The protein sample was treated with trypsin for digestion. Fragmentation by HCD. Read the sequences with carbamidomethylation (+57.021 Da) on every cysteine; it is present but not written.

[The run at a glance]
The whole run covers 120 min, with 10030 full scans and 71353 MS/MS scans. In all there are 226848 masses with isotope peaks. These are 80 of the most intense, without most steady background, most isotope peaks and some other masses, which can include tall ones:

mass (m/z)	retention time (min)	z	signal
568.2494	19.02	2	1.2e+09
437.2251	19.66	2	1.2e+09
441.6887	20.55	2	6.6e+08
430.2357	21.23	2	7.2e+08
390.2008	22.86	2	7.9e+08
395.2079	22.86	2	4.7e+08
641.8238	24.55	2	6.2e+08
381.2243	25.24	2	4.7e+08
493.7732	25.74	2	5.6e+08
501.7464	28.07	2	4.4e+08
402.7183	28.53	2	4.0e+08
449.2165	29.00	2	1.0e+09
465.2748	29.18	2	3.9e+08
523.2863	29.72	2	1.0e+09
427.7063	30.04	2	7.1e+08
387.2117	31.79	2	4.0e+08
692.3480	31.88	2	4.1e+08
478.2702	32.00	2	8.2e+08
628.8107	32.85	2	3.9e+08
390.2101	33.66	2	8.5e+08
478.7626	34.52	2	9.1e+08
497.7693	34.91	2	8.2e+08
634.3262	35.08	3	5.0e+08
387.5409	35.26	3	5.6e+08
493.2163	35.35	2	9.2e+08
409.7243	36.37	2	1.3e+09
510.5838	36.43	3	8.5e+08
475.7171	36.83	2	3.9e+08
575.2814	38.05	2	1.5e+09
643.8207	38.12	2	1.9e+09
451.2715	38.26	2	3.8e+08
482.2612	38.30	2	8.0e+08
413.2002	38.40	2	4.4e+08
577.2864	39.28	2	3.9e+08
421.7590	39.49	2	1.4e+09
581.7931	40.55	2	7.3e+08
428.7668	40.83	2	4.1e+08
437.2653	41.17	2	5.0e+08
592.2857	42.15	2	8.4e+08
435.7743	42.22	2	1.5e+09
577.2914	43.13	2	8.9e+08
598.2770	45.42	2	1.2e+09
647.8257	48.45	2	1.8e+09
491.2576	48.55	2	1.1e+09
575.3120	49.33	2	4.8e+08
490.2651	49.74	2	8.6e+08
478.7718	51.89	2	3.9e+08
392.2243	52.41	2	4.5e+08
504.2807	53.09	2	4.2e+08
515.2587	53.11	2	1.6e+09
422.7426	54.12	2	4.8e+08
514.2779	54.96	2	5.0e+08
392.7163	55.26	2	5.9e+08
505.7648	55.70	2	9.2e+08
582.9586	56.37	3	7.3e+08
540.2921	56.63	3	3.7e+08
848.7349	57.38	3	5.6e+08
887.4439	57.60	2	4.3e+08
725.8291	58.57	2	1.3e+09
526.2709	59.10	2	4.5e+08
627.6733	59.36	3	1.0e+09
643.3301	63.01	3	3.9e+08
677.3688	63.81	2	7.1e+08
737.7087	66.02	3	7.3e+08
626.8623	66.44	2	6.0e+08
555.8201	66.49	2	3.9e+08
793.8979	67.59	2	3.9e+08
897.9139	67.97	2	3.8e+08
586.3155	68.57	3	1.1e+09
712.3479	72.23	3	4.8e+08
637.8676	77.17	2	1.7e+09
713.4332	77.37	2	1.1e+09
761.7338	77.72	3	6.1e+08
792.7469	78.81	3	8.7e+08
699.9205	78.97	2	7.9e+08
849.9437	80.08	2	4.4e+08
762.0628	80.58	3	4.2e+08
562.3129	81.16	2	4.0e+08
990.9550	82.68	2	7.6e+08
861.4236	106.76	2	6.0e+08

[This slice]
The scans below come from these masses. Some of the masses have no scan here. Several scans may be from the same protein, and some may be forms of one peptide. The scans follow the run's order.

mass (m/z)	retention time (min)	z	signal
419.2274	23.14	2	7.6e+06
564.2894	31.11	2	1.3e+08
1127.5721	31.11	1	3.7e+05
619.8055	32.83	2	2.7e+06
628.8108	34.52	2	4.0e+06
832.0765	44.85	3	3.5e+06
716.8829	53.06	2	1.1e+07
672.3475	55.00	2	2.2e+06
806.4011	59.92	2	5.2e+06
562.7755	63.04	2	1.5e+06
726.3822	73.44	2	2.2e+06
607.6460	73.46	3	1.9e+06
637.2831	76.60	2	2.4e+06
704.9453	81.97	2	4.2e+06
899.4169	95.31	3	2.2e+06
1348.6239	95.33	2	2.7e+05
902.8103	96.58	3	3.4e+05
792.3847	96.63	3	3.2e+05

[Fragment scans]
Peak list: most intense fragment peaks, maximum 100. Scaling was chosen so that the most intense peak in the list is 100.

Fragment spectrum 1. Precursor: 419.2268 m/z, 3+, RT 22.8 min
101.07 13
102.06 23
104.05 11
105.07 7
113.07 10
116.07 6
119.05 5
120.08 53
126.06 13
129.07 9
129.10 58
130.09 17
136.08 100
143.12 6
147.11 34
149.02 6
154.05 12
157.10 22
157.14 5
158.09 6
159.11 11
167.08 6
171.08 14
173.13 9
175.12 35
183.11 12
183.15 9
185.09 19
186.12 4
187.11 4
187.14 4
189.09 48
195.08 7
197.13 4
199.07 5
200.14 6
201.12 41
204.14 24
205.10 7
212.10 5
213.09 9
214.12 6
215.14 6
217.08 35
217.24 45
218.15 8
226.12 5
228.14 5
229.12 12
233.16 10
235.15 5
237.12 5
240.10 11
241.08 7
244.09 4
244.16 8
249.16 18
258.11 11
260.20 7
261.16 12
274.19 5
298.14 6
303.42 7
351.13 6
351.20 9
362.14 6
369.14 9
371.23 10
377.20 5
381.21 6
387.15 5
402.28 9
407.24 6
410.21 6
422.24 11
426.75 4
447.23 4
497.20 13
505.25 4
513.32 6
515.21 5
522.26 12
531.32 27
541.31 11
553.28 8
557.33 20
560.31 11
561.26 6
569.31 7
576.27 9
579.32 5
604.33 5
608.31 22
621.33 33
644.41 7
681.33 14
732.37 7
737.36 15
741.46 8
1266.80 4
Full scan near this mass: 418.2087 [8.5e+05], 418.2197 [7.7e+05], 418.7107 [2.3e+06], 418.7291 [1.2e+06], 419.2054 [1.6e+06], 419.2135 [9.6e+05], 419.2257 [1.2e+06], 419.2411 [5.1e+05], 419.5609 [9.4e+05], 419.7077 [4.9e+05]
Candidate: QEEQPLEVRK
Assignment confidence: firm
Matched peaks: y1 = 147.11, y3 = 402.28, y4 = 531.32, y5 = 644.41, y6 = 741.46, y6^2 = 371.23, b2 = 258.11, b3 = 387.15, b4 = 515.21, y1-H2O = 129.10, y1-NH3 = 130.09, y4-H2O = 513.32, y7-NH3^2 = 426.75, b2-H2O = 240.10, b2-NH3 = 241.08, b3-H2O = 369.14, b4-H2O = 497.20, a1 = 101.07, imm E = 102.06

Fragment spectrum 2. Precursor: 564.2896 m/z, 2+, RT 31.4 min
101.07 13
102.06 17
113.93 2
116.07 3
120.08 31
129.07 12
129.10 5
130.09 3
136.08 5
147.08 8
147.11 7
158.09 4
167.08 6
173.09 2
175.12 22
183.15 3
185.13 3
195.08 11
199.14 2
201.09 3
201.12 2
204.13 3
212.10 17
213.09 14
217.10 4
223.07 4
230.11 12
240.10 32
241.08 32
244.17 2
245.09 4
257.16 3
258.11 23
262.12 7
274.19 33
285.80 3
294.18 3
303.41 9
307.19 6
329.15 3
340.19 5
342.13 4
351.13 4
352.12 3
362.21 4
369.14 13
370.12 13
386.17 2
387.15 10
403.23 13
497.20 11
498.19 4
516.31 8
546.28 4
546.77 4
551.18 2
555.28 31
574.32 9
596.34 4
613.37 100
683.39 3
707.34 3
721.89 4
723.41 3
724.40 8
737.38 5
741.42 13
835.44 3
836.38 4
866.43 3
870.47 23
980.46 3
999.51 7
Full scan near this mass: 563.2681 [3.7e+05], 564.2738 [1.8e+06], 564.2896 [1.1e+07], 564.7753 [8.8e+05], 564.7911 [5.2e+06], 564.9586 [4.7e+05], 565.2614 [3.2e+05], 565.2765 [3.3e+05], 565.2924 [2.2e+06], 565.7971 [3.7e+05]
Compared with scan 1, this peptide measures about 128.09 Da lighter. Shared peaks include that scan's b2 and b3. Moved by the same mass, divided by the ion's charge: scan 1's y3 to 274.19 (y2 here), y4 to 403.23 (y3 here), y5 to 516.31 (y4 here), y6 to 613.37 (y5 here), y6^2 to 307.19 (y5^2 here).
Candidate: QEEQPLEVR
Assignment confidence: firm
Matched peaks: y1 = 175.12, y2 = 274.19, y3 = 403.23, y4 = 516.31, y5 = 613.37, y5^2 = 307.19, y6 = 741.42, y7 = 870.47, y8 = 999.51, b2 = 258.11, b3 = 387.15, y1-NH3 = 158.09, y2-NH3 = 257.16, y5-NH3 = 596.34, y6-H2O = 723.41, y6-NH3 = 724.40, y6-H2O^2 = 362.21, b2-H2O = 240.10, b2-NH3 = 241.08, b3-H2O = 369.14, b3-NH3 = 370.12, b4-H2O = 497.20, b6-H2O = 707.34, b7-H2O = 836.38, a1 = 101.07, a2 = 230.11, prec-H2O^2 = 555.28, internal-PLE = 340.19, imm E = 102.06

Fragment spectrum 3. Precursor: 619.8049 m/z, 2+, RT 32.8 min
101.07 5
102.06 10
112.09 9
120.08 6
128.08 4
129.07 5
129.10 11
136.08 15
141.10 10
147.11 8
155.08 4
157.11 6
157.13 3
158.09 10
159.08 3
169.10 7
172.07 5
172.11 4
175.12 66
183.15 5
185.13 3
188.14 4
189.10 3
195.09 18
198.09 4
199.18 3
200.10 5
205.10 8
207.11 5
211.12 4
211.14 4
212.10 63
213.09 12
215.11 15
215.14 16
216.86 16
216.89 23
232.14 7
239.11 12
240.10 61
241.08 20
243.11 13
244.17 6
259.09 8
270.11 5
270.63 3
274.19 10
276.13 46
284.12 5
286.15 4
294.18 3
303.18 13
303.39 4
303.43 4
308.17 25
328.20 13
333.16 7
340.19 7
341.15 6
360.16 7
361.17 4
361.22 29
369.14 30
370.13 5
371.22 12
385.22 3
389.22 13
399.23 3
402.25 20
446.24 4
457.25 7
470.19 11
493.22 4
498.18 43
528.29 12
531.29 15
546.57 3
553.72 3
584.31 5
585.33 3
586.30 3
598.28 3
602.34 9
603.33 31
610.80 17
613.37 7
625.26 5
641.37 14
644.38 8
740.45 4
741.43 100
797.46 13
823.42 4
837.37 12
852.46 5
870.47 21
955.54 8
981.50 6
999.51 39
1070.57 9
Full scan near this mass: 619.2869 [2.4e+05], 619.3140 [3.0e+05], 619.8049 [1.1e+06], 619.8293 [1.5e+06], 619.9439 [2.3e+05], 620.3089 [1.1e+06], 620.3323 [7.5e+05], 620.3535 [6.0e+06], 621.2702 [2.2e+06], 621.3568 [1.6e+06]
Candidate: QE[Dehydrated]EEPLEVQR
Assignment confidence: good
Matched peaks: y1 = 175.12, y2 = 303.18, y3 = 402.25, y4 = 531.29, y5 = 644.38, y6 = 741.43, y6^2 = 371.22, y7 = 870.47, y8 = 999.51, b2 = 240.10, b3 = 369.14, b4 = 498.18, b7 = 837.37, y1-H2O = 157.11, y1-NH3 = 158.09, y2-NH3 = 286.15, y7-H2O = 852.46, y8-H2O = 981.50, a1 = 101.07, a2 = 212.10, a3 = 341.15, a4 = 470.19, prec-H2O^2 = 610.80, internal-PL-CO = 183.15, internal-PL = 211.14, internal-E[Dehydrated]E-CO = 213.09, internal-E[Dehydrated]E = 241.08, internal-EE = 259.09, internal-EPL = 340.19, internal-E[Dehydrated]EE = 370.13, imm E = 102.06, imm R-NH3 = 112.09

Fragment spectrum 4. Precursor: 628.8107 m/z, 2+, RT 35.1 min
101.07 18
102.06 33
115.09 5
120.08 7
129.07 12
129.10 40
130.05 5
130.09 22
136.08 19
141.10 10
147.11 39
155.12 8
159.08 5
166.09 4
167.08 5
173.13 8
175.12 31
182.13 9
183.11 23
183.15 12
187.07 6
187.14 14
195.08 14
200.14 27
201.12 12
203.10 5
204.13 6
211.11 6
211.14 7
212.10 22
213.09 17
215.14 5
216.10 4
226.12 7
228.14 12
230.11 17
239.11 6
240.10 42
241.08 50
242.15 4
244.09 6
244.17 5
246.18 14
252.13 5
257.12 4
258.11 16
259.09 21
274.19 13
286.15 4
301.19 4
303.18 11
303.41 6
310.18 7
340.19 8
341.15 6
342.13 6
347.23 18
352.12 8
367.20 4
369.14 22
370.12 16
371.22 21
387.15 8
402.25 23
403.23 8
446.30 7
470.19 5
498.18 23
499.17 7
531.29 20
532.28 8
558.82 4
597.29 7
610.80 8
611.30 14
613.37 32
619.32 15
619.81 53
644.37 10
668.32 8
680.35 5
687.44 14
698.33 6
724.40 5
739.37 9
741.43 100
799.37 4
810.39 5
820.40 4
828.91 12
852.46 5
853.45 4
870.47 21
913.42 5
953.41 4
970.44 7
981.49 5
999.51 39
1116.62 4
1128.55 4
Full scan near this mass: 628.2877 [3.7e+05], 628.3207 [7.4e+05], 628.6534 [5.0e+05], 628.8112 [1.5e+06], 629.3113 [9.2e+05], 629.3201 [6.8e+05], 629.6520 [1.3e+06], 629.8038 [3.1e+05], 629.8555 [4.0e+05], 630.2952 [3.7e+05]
Compared with scan 3, this peptide measures about 18.01 Da heavier. Recurring here: that scan's y2, y3, y4, y5, y6, y6^2, y7 and y8. Moved by the same mass: that scan's b2 to 258.11, b3 to 387.15.
Candidate: QEEEPLEVQR
Assignment confidence: firm
Matched peaks: y1 = 175.12, y2 = 303.18, y3 = 402.25, y4 = 531.29, y5 = 644.37, y6 = 741.43, y6^2 = 371.22, y7 = 870.47, y8 = 999.51, y9 = 1128.55, b2 = 258.11, b3 = 387.15, y2-NH3 = 286.15, y6-NH3 = 724.40, y7-H2O = 852.46, y7-NH3 = 853.45, b2-H2O = 240.10, b2-NH3 = 241.08, b3-H2O = 369.14, b3-NH3 = 370.12, b4-H2O = 498.18, b4-NH3 = 499.17, a1 = 101.07, a2 = 230.11, prec-H2O^2 = 619.81, internal-PL-CO = 183.15, internal-VQ-CO = 200.14, internal-PL = 211.14, internal-VQ = 228.14, internal-EE = 259.09, imm E = 102.06

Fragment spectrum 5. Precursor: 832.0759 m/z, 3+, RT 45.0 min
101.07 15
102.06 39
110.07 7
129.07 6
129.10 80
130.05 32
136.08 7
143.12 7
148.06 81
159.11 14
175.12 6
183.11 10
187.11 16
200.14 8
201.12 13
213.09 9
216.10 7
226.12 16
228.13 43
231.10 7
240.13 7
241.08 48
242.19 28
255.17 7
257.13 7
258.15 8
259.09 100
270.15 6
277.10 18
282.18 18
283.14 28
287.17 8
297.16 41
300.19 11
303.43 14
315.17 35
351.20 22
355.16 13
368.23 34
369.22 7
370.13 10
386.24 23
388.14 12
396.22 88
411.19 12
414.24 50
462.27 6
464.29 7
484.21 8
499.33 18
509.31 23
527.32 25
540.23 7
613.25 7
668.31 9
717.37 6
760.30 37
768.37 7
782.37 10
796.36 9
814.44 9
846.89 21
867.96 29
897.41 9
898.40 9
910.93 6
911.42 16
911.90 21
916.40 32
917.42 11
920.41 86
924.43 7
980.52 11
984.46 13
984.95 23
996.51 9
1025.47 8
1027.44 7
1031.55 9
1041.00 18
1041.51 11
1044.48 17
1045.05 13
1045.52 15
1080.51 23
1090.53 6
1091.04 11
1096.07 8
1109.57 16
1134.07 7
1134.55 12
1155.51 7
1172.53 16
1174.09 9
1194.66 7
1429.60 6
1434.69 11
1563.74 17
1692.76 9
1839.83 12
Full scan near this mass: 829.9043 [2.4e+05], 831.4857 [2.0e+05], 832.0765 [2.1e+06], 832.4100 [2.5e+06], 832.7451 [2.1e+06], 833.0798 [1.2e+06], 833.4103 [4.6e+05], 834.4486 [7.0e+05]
Candidate: GGLSVIKPPTDEQQQRPQEEEE
Assignment confidence: firm
Matched peaks: y1 = 148.06, y2 = 277.10, y6 = 760.30, y7 = 916.40, y8 = 1044.48, y9 = 1172.53, y11 = 1429.60, y15 = 1839.83, y15^2 = 920.41, y16^2 = 984.46, y17^2 = 1041.00, y18^2 = 1090.53, y19^2 = 1134.07, b3 = 228.13, b4 = 315.17, b5 = 414.24, b6 = 527.32, b16^2 = 867.96, b18^2 = 980.52, b19^2 = 1045.05, b20^2 = 1109.57, b21^2 = 1174.09, y1-H2O = 130.05, y2-H2O = 259.09, y3-H2O = 388.14, y7-H2O = 898.40, y8-NH3 = 1027.44, y9-NH3 = 1155.51, y15-NH3^2 = 911.90, b4-H2O = 297.16, b5-H2O = 396.22, b6-H2O = 509.31, b8-NH3^2 = 368.23, b14-NH3^2 = 717.37, a3 = 200.14, a4 = 287.17, a5 = 386.24, a6 = 499.33, internal-SV-CO = 159.11, internal-LS-H2O = 183.11, internal-SV = 187.11, internal-LS = 201.12, internal-PQ = 226.12, internal-GLS-H2O = 240.13, internal-IK = 242.19, internal-QQ = 257.13, internal-GLS = 258.15, internal-LSV-H2O = 282.18, internal-LSV = 300.19, internal-PQE = 355.16, internal-PPTD = 411.19, internal-PQEE = 484.21, internal-PPTDE = 540.23, internal-PQEEE = 613.25, imm Q = 101.07, imm E = 102.06, y18^2+i = 1091.04

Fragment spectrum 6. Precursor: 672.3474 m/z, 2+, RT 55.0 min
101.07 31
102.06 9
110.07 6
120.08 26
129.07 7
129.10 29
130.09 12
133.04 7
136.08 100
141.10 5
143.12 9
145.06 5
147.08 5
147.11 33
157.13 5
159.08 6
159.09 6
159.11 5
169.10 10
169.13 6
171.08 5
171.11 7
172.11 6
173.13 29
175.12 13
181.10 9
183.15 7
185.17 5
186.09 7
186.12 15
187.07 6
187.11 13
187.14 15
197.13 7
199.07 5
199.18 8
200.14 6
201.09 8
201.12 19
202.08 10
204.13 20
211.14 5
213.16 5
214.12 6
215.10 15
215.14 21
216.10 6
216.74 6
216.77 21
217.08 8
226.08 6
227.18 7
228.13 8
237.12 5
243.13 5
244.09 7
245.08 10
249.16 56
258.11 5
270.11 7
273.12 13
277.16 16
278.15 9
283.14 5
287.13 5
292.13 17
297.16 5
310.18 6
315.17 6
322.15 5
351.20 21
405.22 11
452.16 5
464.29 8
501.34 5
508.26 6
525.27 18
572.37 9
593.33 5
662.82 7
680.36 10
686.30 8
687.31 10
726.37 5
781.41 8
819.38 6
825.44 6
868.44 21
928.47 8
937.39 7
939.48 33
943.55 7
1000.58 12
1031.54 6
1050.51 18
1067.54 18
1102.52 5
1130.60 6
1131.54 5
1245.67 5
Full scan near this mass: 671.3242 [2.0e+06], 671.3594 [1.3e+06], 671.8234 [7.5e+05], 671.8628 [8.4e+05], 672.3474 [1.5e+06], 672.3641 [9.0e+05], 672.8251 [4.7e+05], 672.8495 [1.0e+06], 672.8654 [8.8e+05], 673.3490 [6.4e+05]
Candidate: IYQASTSELFGK
Assignment confidence: firm
Matched peaks: y1 = 147.11, y2 = 204.13, y3 = 351.20, y4 = 464.29, y5 = 593.33, y6 = 680.36, y7 = 781.41, y8 = 868.44, y9 = 939.48, y10 = 1067.54, b2 = 277.16, b3 = 405.22, y1-H2O = 129.10, y1-NH3 = 130.09, y2-H2O = 186.12, y2-NH3 = 187.11, y10-NH3 = 1050.51, y10-H2O^2 = 525.27, a2 = 249.16, internal-QAS = 287.13, imm Q = 101.07, imm E = 102.06, imm F = 120.08, imm Y = 136.08

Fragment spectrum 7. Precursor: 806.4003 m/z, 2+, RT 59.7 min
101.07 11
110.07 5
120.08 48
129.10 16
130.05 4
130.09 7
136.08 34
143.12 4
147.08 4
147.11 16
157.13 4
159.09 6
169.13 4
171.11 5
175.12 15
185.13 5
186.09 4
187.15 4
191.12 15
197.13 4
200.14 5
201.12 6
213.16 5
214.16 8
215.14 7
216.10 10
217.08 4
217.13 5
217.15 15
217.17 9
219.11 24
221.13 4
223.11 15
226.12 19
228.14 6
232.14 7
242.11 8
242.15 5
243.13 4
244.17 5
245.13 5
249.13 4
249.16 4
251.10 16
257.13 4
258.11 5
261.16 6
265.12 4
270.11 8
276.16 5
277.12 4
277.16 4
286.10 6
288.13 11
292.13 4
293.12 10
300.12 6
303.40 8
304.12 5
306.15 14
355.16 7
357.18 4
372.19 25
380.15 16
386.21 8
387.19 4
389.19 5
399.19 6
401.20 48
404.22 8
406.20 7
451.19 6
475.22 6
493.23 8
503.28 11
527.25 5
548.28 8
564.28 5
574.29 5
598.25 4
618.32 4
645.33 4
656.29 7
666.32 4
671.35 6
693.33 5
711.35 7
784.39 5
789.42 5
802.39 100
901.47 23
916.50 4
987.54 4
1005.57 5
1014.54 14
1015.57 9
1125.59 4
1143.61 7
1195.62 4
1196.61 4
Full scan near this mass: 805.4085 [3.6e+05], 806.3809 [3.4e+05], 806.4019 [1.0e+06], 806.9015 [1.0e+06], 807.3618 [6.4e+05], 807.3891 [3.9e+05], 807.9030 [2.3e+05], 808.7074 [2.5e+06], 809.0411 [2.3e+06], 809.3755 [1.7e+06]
Candidate: FASYELVPTDVQDK
Assignment confidence: firm
Matched peaks: y1 = 147.11, y7 = 802.39, y8 = 901.47, y9 = 1014.54, b2 = 219.11, b3 = 306.15, b5 = 598.25, y1-H2O = 129.10, y1-NH3 = 130.09, y3-H2O = 372.19, y7-H2O = 784.39, y10-H2O = 1125.59, b3-H2O = 288.13, b6-H2O = 693.33, a2 = 191.12, internal-SYE = 380.15, internal-YEL = 406.20, internal-PTDVQD = 656.29, imm Q = 101.07, imm F = 120.08, imm Y = 136.08

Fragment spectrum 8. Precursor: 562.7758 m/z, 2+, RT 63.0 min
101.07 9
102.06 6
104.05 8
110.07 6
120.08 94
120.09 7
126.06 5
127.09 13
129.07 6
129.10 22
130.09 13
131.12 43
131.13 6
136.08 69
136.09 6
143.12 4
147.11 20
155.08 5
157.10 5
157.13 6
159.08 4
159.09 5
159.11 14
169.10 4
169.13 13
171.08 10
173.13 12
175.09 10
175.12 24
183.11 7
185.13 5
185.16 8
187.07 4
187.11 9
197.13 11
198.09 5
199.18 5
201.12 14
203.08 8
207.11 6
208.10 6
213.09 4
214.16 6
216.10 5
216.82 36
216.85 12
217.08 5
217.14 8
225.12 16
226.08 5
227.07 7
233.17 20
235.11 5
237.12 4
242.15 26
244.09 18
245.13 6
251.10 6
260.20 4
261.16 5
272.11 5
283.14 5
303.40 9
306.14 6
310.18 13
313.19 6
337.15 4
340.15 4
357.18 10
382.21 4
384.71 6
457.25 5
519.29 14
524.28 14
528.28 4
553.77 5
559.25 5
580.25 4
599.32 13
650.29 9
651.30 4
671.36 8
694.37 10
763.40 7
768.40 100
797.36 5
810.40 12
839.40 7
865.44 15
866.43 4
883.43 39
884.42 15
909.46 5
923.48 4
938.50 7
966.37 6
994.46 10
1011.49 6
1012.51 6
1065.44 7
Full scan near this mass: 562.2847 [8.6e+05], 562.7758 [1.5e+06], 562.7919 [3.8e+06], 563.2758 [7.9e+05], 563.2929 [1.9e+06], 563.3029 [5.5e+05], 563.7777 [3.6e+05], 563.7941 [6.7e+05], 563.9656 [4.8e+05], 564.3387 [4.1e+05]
Candidate: QSFYAAFYK
Assignment confidence: firm
Matched peaks: y1 = 147.11, y2 = 310.18, y3 = 457.25, y4 = 528.28, y5 = 599.32, y7 = 909.46, b2 = 216.10, y1-H2O = 129.10, y1-NH3 = 130.09, b2-H2O = 198.09, b5-NH3 = 580.25, b6-H2O = 650.29, b7-H2O = 797.36, a1 = 101.07, prec-H2O^2 = 553.77, internal-YAA = 306.14, imm F = 120.08, imm Y = 136.08

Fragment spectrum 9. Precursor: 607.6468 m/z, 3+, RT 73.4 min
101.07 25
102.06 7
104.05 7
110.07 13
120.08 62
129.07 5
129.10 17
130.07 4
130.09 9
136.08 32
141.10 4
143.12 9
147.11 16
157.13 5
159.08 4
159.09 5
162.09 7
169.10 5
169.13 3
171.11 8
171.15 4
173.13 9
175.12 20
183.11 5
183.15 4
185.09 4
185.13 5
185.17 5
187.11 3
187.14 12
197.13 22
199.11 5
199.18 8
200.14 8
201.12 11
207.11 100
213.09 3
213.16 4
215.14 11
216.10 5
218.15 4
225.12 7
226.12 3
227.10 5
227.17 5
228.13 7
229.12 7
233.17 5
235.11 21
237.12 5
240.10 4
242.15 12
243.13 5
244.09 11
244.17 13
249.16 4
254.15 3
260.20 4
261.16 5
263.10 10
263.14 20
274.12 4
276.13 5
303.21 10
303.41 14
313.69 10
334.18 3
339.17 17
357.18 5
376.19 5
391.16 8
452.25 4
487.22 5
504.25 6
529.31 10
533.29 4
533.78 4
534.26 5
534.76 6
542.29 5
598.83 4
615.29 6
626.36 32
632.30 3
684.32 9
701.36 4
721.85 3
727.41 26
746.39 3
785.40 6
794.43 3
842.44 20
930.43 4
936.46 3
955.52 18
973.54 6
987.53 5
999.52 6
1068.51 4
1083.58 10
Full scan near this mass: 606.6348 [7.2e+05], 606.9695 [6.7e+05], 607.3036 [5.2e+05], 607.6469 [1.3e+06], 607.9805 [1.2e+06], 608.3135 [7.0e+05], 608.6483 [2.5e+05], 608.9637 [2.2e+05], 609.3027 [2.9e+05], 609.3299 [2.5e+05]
Candidate: SFQDFLQLDTPPEKR
Assignment confidence: firm
Matched peaks: y1 = 175.12, y2 = 303.21, y4 = 529.31, y5 = 626.36, y5^2 = 313.69, y6 = 727.41, y7 = 842.44, y8 = 955.52, y9 = 1083.58, y9^2 = 542.29, y10^2 = 598.83, b2 = 235.11, y9-H2O^2 = 533.29, y9-NH3^2 = 533.78, y13-NH3^2 = 785.40, a2 = 207.11, internal-QLD = 357.18, internal-DFL = 376.19, internal-FQD = 391.16, internal-PPEK = 452.25, internal-QDFL = 504.25, imm Q = 101.07, imm E = 102.06, imm F = 120.08

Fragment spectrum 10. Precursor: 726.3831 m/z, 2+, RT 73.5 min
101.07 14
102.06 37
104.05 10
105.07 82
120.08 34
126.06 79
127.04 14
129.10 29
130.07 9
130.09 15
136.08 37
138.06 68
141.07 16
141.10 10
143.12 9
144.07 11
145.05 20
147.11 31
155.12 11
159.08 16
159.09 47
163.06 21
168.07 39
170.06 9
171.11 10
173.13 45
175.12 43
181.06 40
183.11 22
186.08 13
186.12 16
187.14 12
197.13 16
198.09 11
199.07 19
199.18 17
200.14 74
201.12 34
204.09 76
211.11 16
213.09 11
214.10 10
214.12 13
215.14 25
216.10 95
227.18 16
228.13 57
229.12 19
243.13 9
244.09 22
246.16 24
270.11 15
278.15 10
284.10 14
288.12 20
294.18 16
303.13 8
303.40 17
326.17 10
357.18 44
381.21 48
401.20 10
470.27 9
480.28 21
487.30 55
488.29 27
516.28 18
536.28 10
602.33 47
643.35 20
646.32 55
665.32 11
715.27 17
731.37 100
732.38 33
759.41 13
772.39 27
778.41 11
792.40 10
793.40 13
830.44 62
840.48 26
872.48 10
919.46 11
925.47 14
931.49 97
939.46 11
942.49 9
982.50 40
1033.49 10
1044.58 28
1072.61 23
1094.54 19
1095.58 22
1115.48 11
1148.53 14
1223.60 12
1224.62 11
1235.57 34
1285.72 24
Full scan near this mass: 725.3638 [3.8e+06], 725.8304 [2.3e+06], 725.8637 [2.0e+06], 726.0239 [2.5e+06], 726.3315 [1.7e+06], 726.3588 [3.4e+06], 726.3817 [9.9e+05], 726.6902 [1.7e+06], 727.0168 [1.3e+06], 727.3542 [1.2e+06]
Candidate: INELGFIETPYR
Assignment confidence: firm
Matched peaks: y1 = 175.12, y4 = 536.28, y5 = 665.32, y6 = 778.41, y7 = 925.47, y8 = 982.50, y9 = 1095.58, y10 = 1224.62, b2 = 228.13, b3 = 357.18, b2-NH3 = 211.11, a2 = 200.14, imm E = 102.06, imm F = 120.08, imm Y = 136.08
Likely co-fragmented peptide: SQSDNFEYVSFK, charge 2, m/z 725.83; its peaks: y1 = 147.11, b2 = 216.10, y2 = 294.18, b3 = 303.13, y3 = 381.21, y4 = 480.28, y5 = 643.35, y6 = 772.39, y7 = 919.46, y9 = 1148.53

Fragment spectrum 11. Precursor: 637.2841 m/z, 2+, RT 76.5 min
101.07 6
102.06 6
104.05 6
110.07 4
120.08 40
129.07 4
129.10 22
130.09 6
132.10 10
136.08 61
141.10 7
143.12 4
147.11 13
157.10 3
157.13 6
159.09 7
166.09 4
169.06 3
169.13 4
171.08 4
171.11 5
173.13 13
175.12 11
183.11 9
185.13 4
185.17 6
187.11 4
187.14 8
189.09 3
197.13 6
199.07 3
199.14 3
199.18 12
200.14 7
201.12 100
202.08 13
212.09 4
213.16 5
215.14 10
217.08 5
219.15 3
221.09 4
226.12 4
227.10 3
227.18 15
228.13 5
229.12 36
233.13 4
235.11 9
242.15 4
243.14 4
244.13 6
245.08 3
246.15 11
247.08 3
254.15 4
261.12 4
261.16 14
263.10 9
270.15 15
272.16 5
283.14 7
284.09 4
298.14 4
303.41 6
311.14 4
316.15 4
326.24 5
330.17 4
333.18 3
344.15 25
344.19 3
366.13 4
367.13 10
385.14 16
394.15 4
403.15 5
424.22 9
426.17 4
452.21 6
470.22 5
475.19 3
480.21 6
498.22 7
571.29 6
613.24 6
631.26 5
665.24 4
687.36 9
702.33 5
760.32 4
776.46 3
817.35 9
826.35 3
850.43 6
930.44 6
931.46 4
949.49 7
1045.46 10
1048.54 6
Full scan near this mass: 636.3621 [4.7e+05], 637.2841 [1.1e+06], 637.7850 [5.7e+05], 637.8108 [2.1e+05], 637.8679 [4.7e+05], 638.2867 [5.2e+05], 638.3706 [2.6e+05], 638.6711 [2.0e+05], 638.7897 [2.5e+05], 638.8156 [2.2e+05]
Candidate: EGDTIDFYSNI
Assignment confidence: good
Matched peaks: y1 = 132.10, y2 = 246.15, y3 = 333.18, b4 = 403.15, b6 = 631.26, y2-H2O = 228.13, y2-NH3 = 229.12, y3-NH3 = 316.15, b2-H2O = 169.06, b3-H2O = 284.09, b4-H2O = 385.14, b5-H2O = 498.22, b6-H2O = 613.24, b7-H2O = 760.32, a1 = 102.06, internal-DTI = 330.17, internal-DFY = 426.17, imm F = 120.08, imm Y = 136.08
Likely co-fragmented peptide: LLVVYPWTQR, charge 2, m/z 637.87; its peaks: y1 = 175.12, b2 = 227.18, b3 = 326.24, y5 = 687.36, y6 = 850.43, y7 = 949.49

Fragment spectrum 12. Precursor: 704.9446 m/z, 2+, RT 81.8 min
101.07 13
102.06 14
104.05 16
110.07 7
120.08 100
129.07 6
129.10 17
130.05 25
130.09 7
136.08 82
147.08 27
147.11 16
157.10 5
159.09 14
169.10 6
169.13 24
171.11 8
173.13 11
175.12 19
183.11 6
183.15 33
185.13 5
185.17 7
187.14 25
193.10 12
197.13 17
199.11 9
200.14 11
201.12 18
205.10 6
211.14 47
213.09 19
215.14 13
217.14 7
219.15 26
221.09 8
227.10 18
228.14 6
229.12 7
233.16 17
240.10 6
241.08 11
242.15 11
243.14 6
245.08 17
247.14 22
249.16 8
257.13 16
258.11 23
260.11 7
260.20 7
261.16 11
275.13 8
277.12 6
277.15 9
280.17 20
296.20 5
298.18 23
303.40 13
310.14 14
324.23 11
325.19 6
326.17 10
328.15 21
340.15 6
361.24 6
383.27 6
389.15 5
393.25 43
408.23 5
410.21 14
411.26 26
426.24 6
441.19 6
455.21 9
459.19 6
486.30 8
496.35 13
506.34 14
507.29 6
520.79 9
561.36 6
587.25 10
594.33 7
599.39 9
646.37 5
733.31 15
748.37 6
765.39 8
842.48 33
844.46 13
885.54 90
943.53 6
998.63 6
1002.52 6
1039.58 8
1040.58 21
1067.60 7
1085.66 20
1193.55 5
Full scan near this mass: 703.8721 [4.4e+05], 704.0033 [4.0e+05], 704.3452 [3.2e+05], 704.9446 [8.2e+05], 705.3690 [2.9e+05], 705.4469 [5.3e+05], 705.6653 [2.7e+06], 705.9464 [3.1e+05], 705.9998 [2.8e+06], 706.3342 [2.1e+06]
Candidate: LPISIPAGVTVTLK
Assignment confidence: firm
Matched peaks: y1 = 147.11, y2 = 260.20, y3 = 361.24, y5 = 561.36, y9 = 885.54, y10 = 998.63, y11 = 1085.66, b2 = 211.14, b3 = 324.23, b4 = 411.26, y1-H2O = 129.10, y1-NH3 = 130.09, b4-H2O = 393.25, b5-H2O = 506.34, a2 = 183.15, a4 = 383.27, internal-AGV = 228.14, internal-PIS-H2O = 280.17, internal-PIS = 298.18, internal-PAGV = 325.19, internal-PAGVT = 426.24

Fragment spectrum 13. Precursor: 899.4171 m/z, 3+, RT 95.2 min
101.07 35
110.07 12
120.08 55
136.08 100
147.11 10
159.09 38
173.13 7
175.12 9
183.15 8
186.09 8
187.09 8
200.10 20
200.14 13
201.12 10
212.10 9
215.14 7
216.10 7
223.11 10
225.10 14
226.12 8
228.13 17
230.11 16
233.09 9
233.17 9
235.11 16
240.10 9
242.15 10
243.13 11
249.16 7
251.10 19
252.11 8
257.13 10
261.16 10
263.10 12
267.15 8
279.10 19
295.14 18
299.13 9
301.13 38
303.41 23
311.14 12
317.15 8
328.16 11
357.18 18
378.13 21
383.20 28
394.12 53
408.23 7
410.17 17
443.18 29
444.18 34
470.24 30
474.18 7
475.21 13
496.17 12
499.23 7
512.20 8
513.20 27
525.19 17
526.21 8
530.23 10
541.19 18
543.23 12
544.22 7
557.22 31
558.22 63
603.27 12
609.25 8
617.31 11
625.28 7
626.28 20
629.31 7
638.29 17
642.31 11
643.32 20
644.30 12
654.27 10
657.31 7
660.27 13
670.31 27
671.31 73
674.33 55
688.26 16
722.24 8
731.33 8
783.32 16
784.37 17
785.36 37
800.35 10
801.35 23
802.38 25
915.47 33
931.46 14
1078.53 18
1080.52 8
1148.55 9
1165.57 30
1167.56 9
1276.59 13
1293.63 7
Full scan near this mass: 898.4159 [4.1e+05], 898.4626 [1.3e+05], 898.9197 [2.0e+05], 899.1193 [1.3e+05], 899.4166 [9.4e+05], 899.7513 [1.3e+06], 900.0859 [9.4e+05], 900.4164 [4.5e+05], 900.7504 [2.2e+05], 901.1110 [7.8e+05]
Candidate: YDDFFLSSTQAQQSYLQGFSHNI
Assignment confidence: firm
Matched peaks: y3 = 383.20, y4 = 470.24, y5 = 617.31, y6 = 674.33, y7 = 802.38, y8 = 915.47, y9 = 1078.53, y10 = 1165.57, y11 = 1293.63, b2 = 279.10, b3 = 394.12, b4 = 541.19, b5 = 688.26, b6 = 801.35, y2-H2O = 228.13, y6-NH3 = 657.31, y7-H2O = 784.37, y7-NH3 = 785.36, y10-NH3 = 1148.55, y11-NH3 = 1276.59, a2 = 251.10, a4 = 513.20, internal-STQ-H2O = 299.13, internal-STQ = 317.15, internal-QAQ = 328.16, internal-DDF = 378.13, internal-FFL = 408.23, internal-DFF = 410.17, imm Q = 101.07, imm H = 110.07, imm F = 120.08, imm Y = 136.08

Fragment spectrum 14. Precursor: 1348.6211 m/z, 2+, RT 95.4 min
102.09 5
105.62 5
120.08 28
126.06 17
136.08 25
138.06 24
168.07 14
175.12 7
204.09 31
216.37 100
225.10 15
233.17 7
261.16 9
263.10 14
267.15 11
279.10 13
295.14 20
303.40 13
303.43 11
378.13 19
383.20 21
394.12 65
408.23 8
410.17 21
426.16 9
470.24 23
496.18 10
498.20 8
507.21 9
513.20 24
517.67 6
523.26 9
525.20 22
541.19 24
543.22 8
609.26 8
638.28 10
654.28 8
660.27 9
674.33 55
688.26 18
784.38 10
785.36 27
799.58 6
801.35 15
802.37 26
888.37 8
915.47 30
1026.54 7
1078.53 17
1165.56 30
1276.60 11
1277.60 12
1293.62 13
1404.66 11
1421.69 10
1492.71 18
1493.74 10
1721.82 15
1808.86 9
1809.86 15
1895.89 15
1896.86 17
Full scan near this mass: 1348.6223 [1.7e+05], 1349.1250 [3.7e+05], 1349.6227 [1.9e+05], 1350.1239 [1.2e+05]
The same neutral mass as scan 13, at another charge and at about the same time. Recurring here: scan 13's y3, y4, y6, y7, y8, y9, y10 and y11.
Candidate: YDDFFLSSTQAQQSYLQGFSHNI
Assignment confidence: firm
Matched peaks: y3 = 383.20, y4 = 470.24, y6 = 674.33, y7 = 802.37, y8 = 915.47, y9 = 1078.53, y10 = 1165.56, y11 = 1293.62, y12 = 1421.69, y13 = 1492.71, y15 = 1721.82, y16 = 1808.86, y17 = 1895.89, b2 = 279.10, b3 = 394.12, b4 = 541.19, b5 = 688.26, b6 = 801.35, b7 = 888.37, y7-H2O = 784.38, y7-NH3 = 785.36, y11-NH3 = 1276.60, y12-NH3 = 1404.66, a4 = 513.20, a5 = 660.27, internal-SH = 225.10, internal-FL-CO = 233.17, internal-FL = 261.16, internal-DF = 263.10, internal-FF-CO = 267.15, internal-FF = 295.14, internal-DDF = 378.13, internal-FFL = 408.23, internal-DFF = 410.17, internal-DDFF = 525.20, imm F = 120.08, imm Y = 136.08, y11-NH3+i = 1277.60, y16+i = 1809.86

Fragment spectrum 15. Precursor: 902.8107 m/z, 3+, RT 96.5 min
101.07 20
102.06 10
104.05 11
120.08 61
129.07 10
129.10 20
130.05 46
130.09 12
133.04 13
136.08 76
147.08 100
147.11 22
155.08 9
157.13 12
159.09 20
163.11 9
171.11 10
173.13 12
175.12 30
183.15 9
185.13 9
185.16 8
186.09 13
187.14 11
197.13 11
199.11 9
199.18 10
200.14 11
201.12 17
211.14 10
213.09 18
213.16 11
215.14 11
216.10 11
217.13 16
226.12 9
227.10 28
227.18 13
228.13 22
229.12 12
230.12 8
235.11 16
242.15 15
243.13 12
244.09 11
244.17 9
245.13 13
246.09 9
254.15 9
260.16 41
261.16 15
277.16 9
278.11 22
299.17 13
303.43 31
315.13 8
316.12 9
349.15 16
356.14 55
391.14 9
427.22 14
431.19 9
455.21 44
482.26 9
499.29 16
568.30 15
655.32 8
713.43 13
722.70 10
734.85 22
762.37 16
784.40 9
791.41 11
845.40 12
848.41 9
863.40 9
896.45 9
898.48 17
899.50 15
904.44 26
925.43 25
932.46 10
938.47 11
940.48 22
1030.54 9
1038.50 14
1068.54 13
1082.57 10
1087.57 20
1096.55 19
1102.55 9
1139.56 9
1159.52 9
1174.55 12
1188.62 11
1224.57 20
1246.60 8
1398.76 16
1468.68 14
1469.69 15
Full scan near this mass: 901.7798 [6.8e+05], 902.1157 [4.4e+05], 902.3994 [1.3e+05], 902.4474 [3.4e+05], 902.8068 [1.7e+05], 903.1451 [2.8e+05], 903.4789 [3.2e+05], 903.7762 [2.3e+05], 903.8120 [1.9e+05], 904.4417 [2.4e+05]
Candidate: TNDRPSIGNLAGANSLLNALPEEVIQ
Assignment confidence: good
Matched peaks: y1 = 147.08, y2 = 260.16, y8 = 898.48, b2 = 216.10, b7 = 784.40, b10 = 1068.54, b15^2 = 734.85, b16^2 = 791.41, b19^2 = 940.48, y1-H2O = 129.07, y1-NH3 = 130.05, y2-H2O = 242.15, y2-NH3 = 243.13, b4-H2O^2 = 235.11, b18-NH3^2 = 896.45, imm Q = 101.07, imm E = 102.06

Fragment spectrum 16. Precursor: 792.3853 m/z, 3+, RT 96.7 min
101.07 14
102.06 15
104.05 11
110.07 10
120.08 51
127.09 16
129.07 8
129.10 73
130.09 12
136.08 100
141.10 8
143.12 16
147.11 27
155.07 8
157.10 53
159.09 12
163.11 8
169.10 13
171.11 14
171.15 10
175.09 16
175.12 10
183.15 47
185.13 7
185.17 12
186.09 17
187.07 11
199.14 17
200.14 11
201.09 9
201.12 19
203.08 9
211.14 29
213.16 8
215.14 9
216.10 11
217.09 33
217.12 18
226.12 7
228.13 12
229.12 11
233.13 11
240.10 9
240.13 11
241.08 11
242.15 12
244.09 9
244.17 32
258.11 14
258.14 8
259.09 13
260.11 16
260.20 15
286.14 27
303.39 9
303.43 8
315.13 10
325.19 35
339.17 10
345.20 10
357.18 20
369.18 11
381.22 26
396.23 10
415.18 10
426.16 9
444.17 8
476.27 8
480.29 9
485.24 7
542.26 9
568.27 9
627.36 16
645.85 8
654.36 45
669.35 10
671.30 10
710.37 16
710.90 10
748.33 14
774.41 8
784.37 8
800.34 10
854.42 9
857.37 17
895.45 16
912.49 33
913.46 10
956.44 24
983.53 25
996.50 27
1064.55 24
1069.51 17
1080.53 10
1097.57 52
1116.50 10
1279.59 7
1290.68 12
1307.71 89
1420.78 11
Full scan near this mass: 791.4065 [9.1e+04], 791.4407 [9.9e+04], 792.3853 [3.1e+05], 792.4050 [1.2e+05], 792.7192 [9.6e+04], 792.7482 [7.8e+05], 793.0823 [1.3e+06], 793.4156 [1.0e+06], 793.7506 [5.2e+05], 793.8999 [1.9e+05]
Candidate: AMGIDPYPAAEYVTNAFSTDIK at M+1
Assignment confidence: firm
Matched peaks: y1 = 147.11, y2 = 260.20, y4 = 476.27, y6 = 710.37, y8 = 895.45, y9 = 996.50, b2 = 203.08, b3 = 260.11, b7 = 748.33, b11 = 1116.50, y1-H2O = 129.10, y1-NH3 = 130.09, a2 = 175.09, internal-PAA = 240.13, internal-GID = 286.14, internal-PAAE = 369.18, imm E = 102.06, imm M = 104.05, imm F = 120.08, imm Y = 136.08

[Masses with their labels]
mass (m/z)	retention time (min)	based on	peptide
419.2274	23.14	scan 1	QEEQPLEVRK
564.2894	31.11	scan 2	QEEQPLEVR
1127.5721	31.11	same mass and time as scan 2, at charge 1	QEEQPLEVR
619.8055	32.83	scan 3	QE[Dehydrated]EEPLEVQR
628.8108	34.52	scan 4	QEEEPLEVQR
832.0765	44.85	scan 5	GGLSVIKPPTDEQQQRPQEEEE
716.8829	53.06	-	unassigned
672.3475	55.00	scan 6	IYQASTSELFGK
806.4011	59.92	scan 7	FASYELVPTDVQDK
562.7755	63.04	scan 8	QSFYAAFYK
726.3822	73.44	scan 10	INELGFIETPYR
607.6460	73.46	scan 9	SFQDFLQLDTPPEKR
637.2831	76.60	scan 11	EGDTIDFYSNI
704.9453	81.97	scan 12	LPISIPAGVTVTLK
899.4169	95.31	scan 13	YDDFFLSSTQAQQSYLQGFSHNI
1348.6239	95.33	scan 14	YDDFFLSSTQAQQSYLQGFSHNI
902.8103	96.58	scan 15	TNDRPSIGNLAGANSLLNALPEEVIQ
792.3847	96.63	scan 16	AMGIDPYPAAEYVTNAFSTDIK at M+1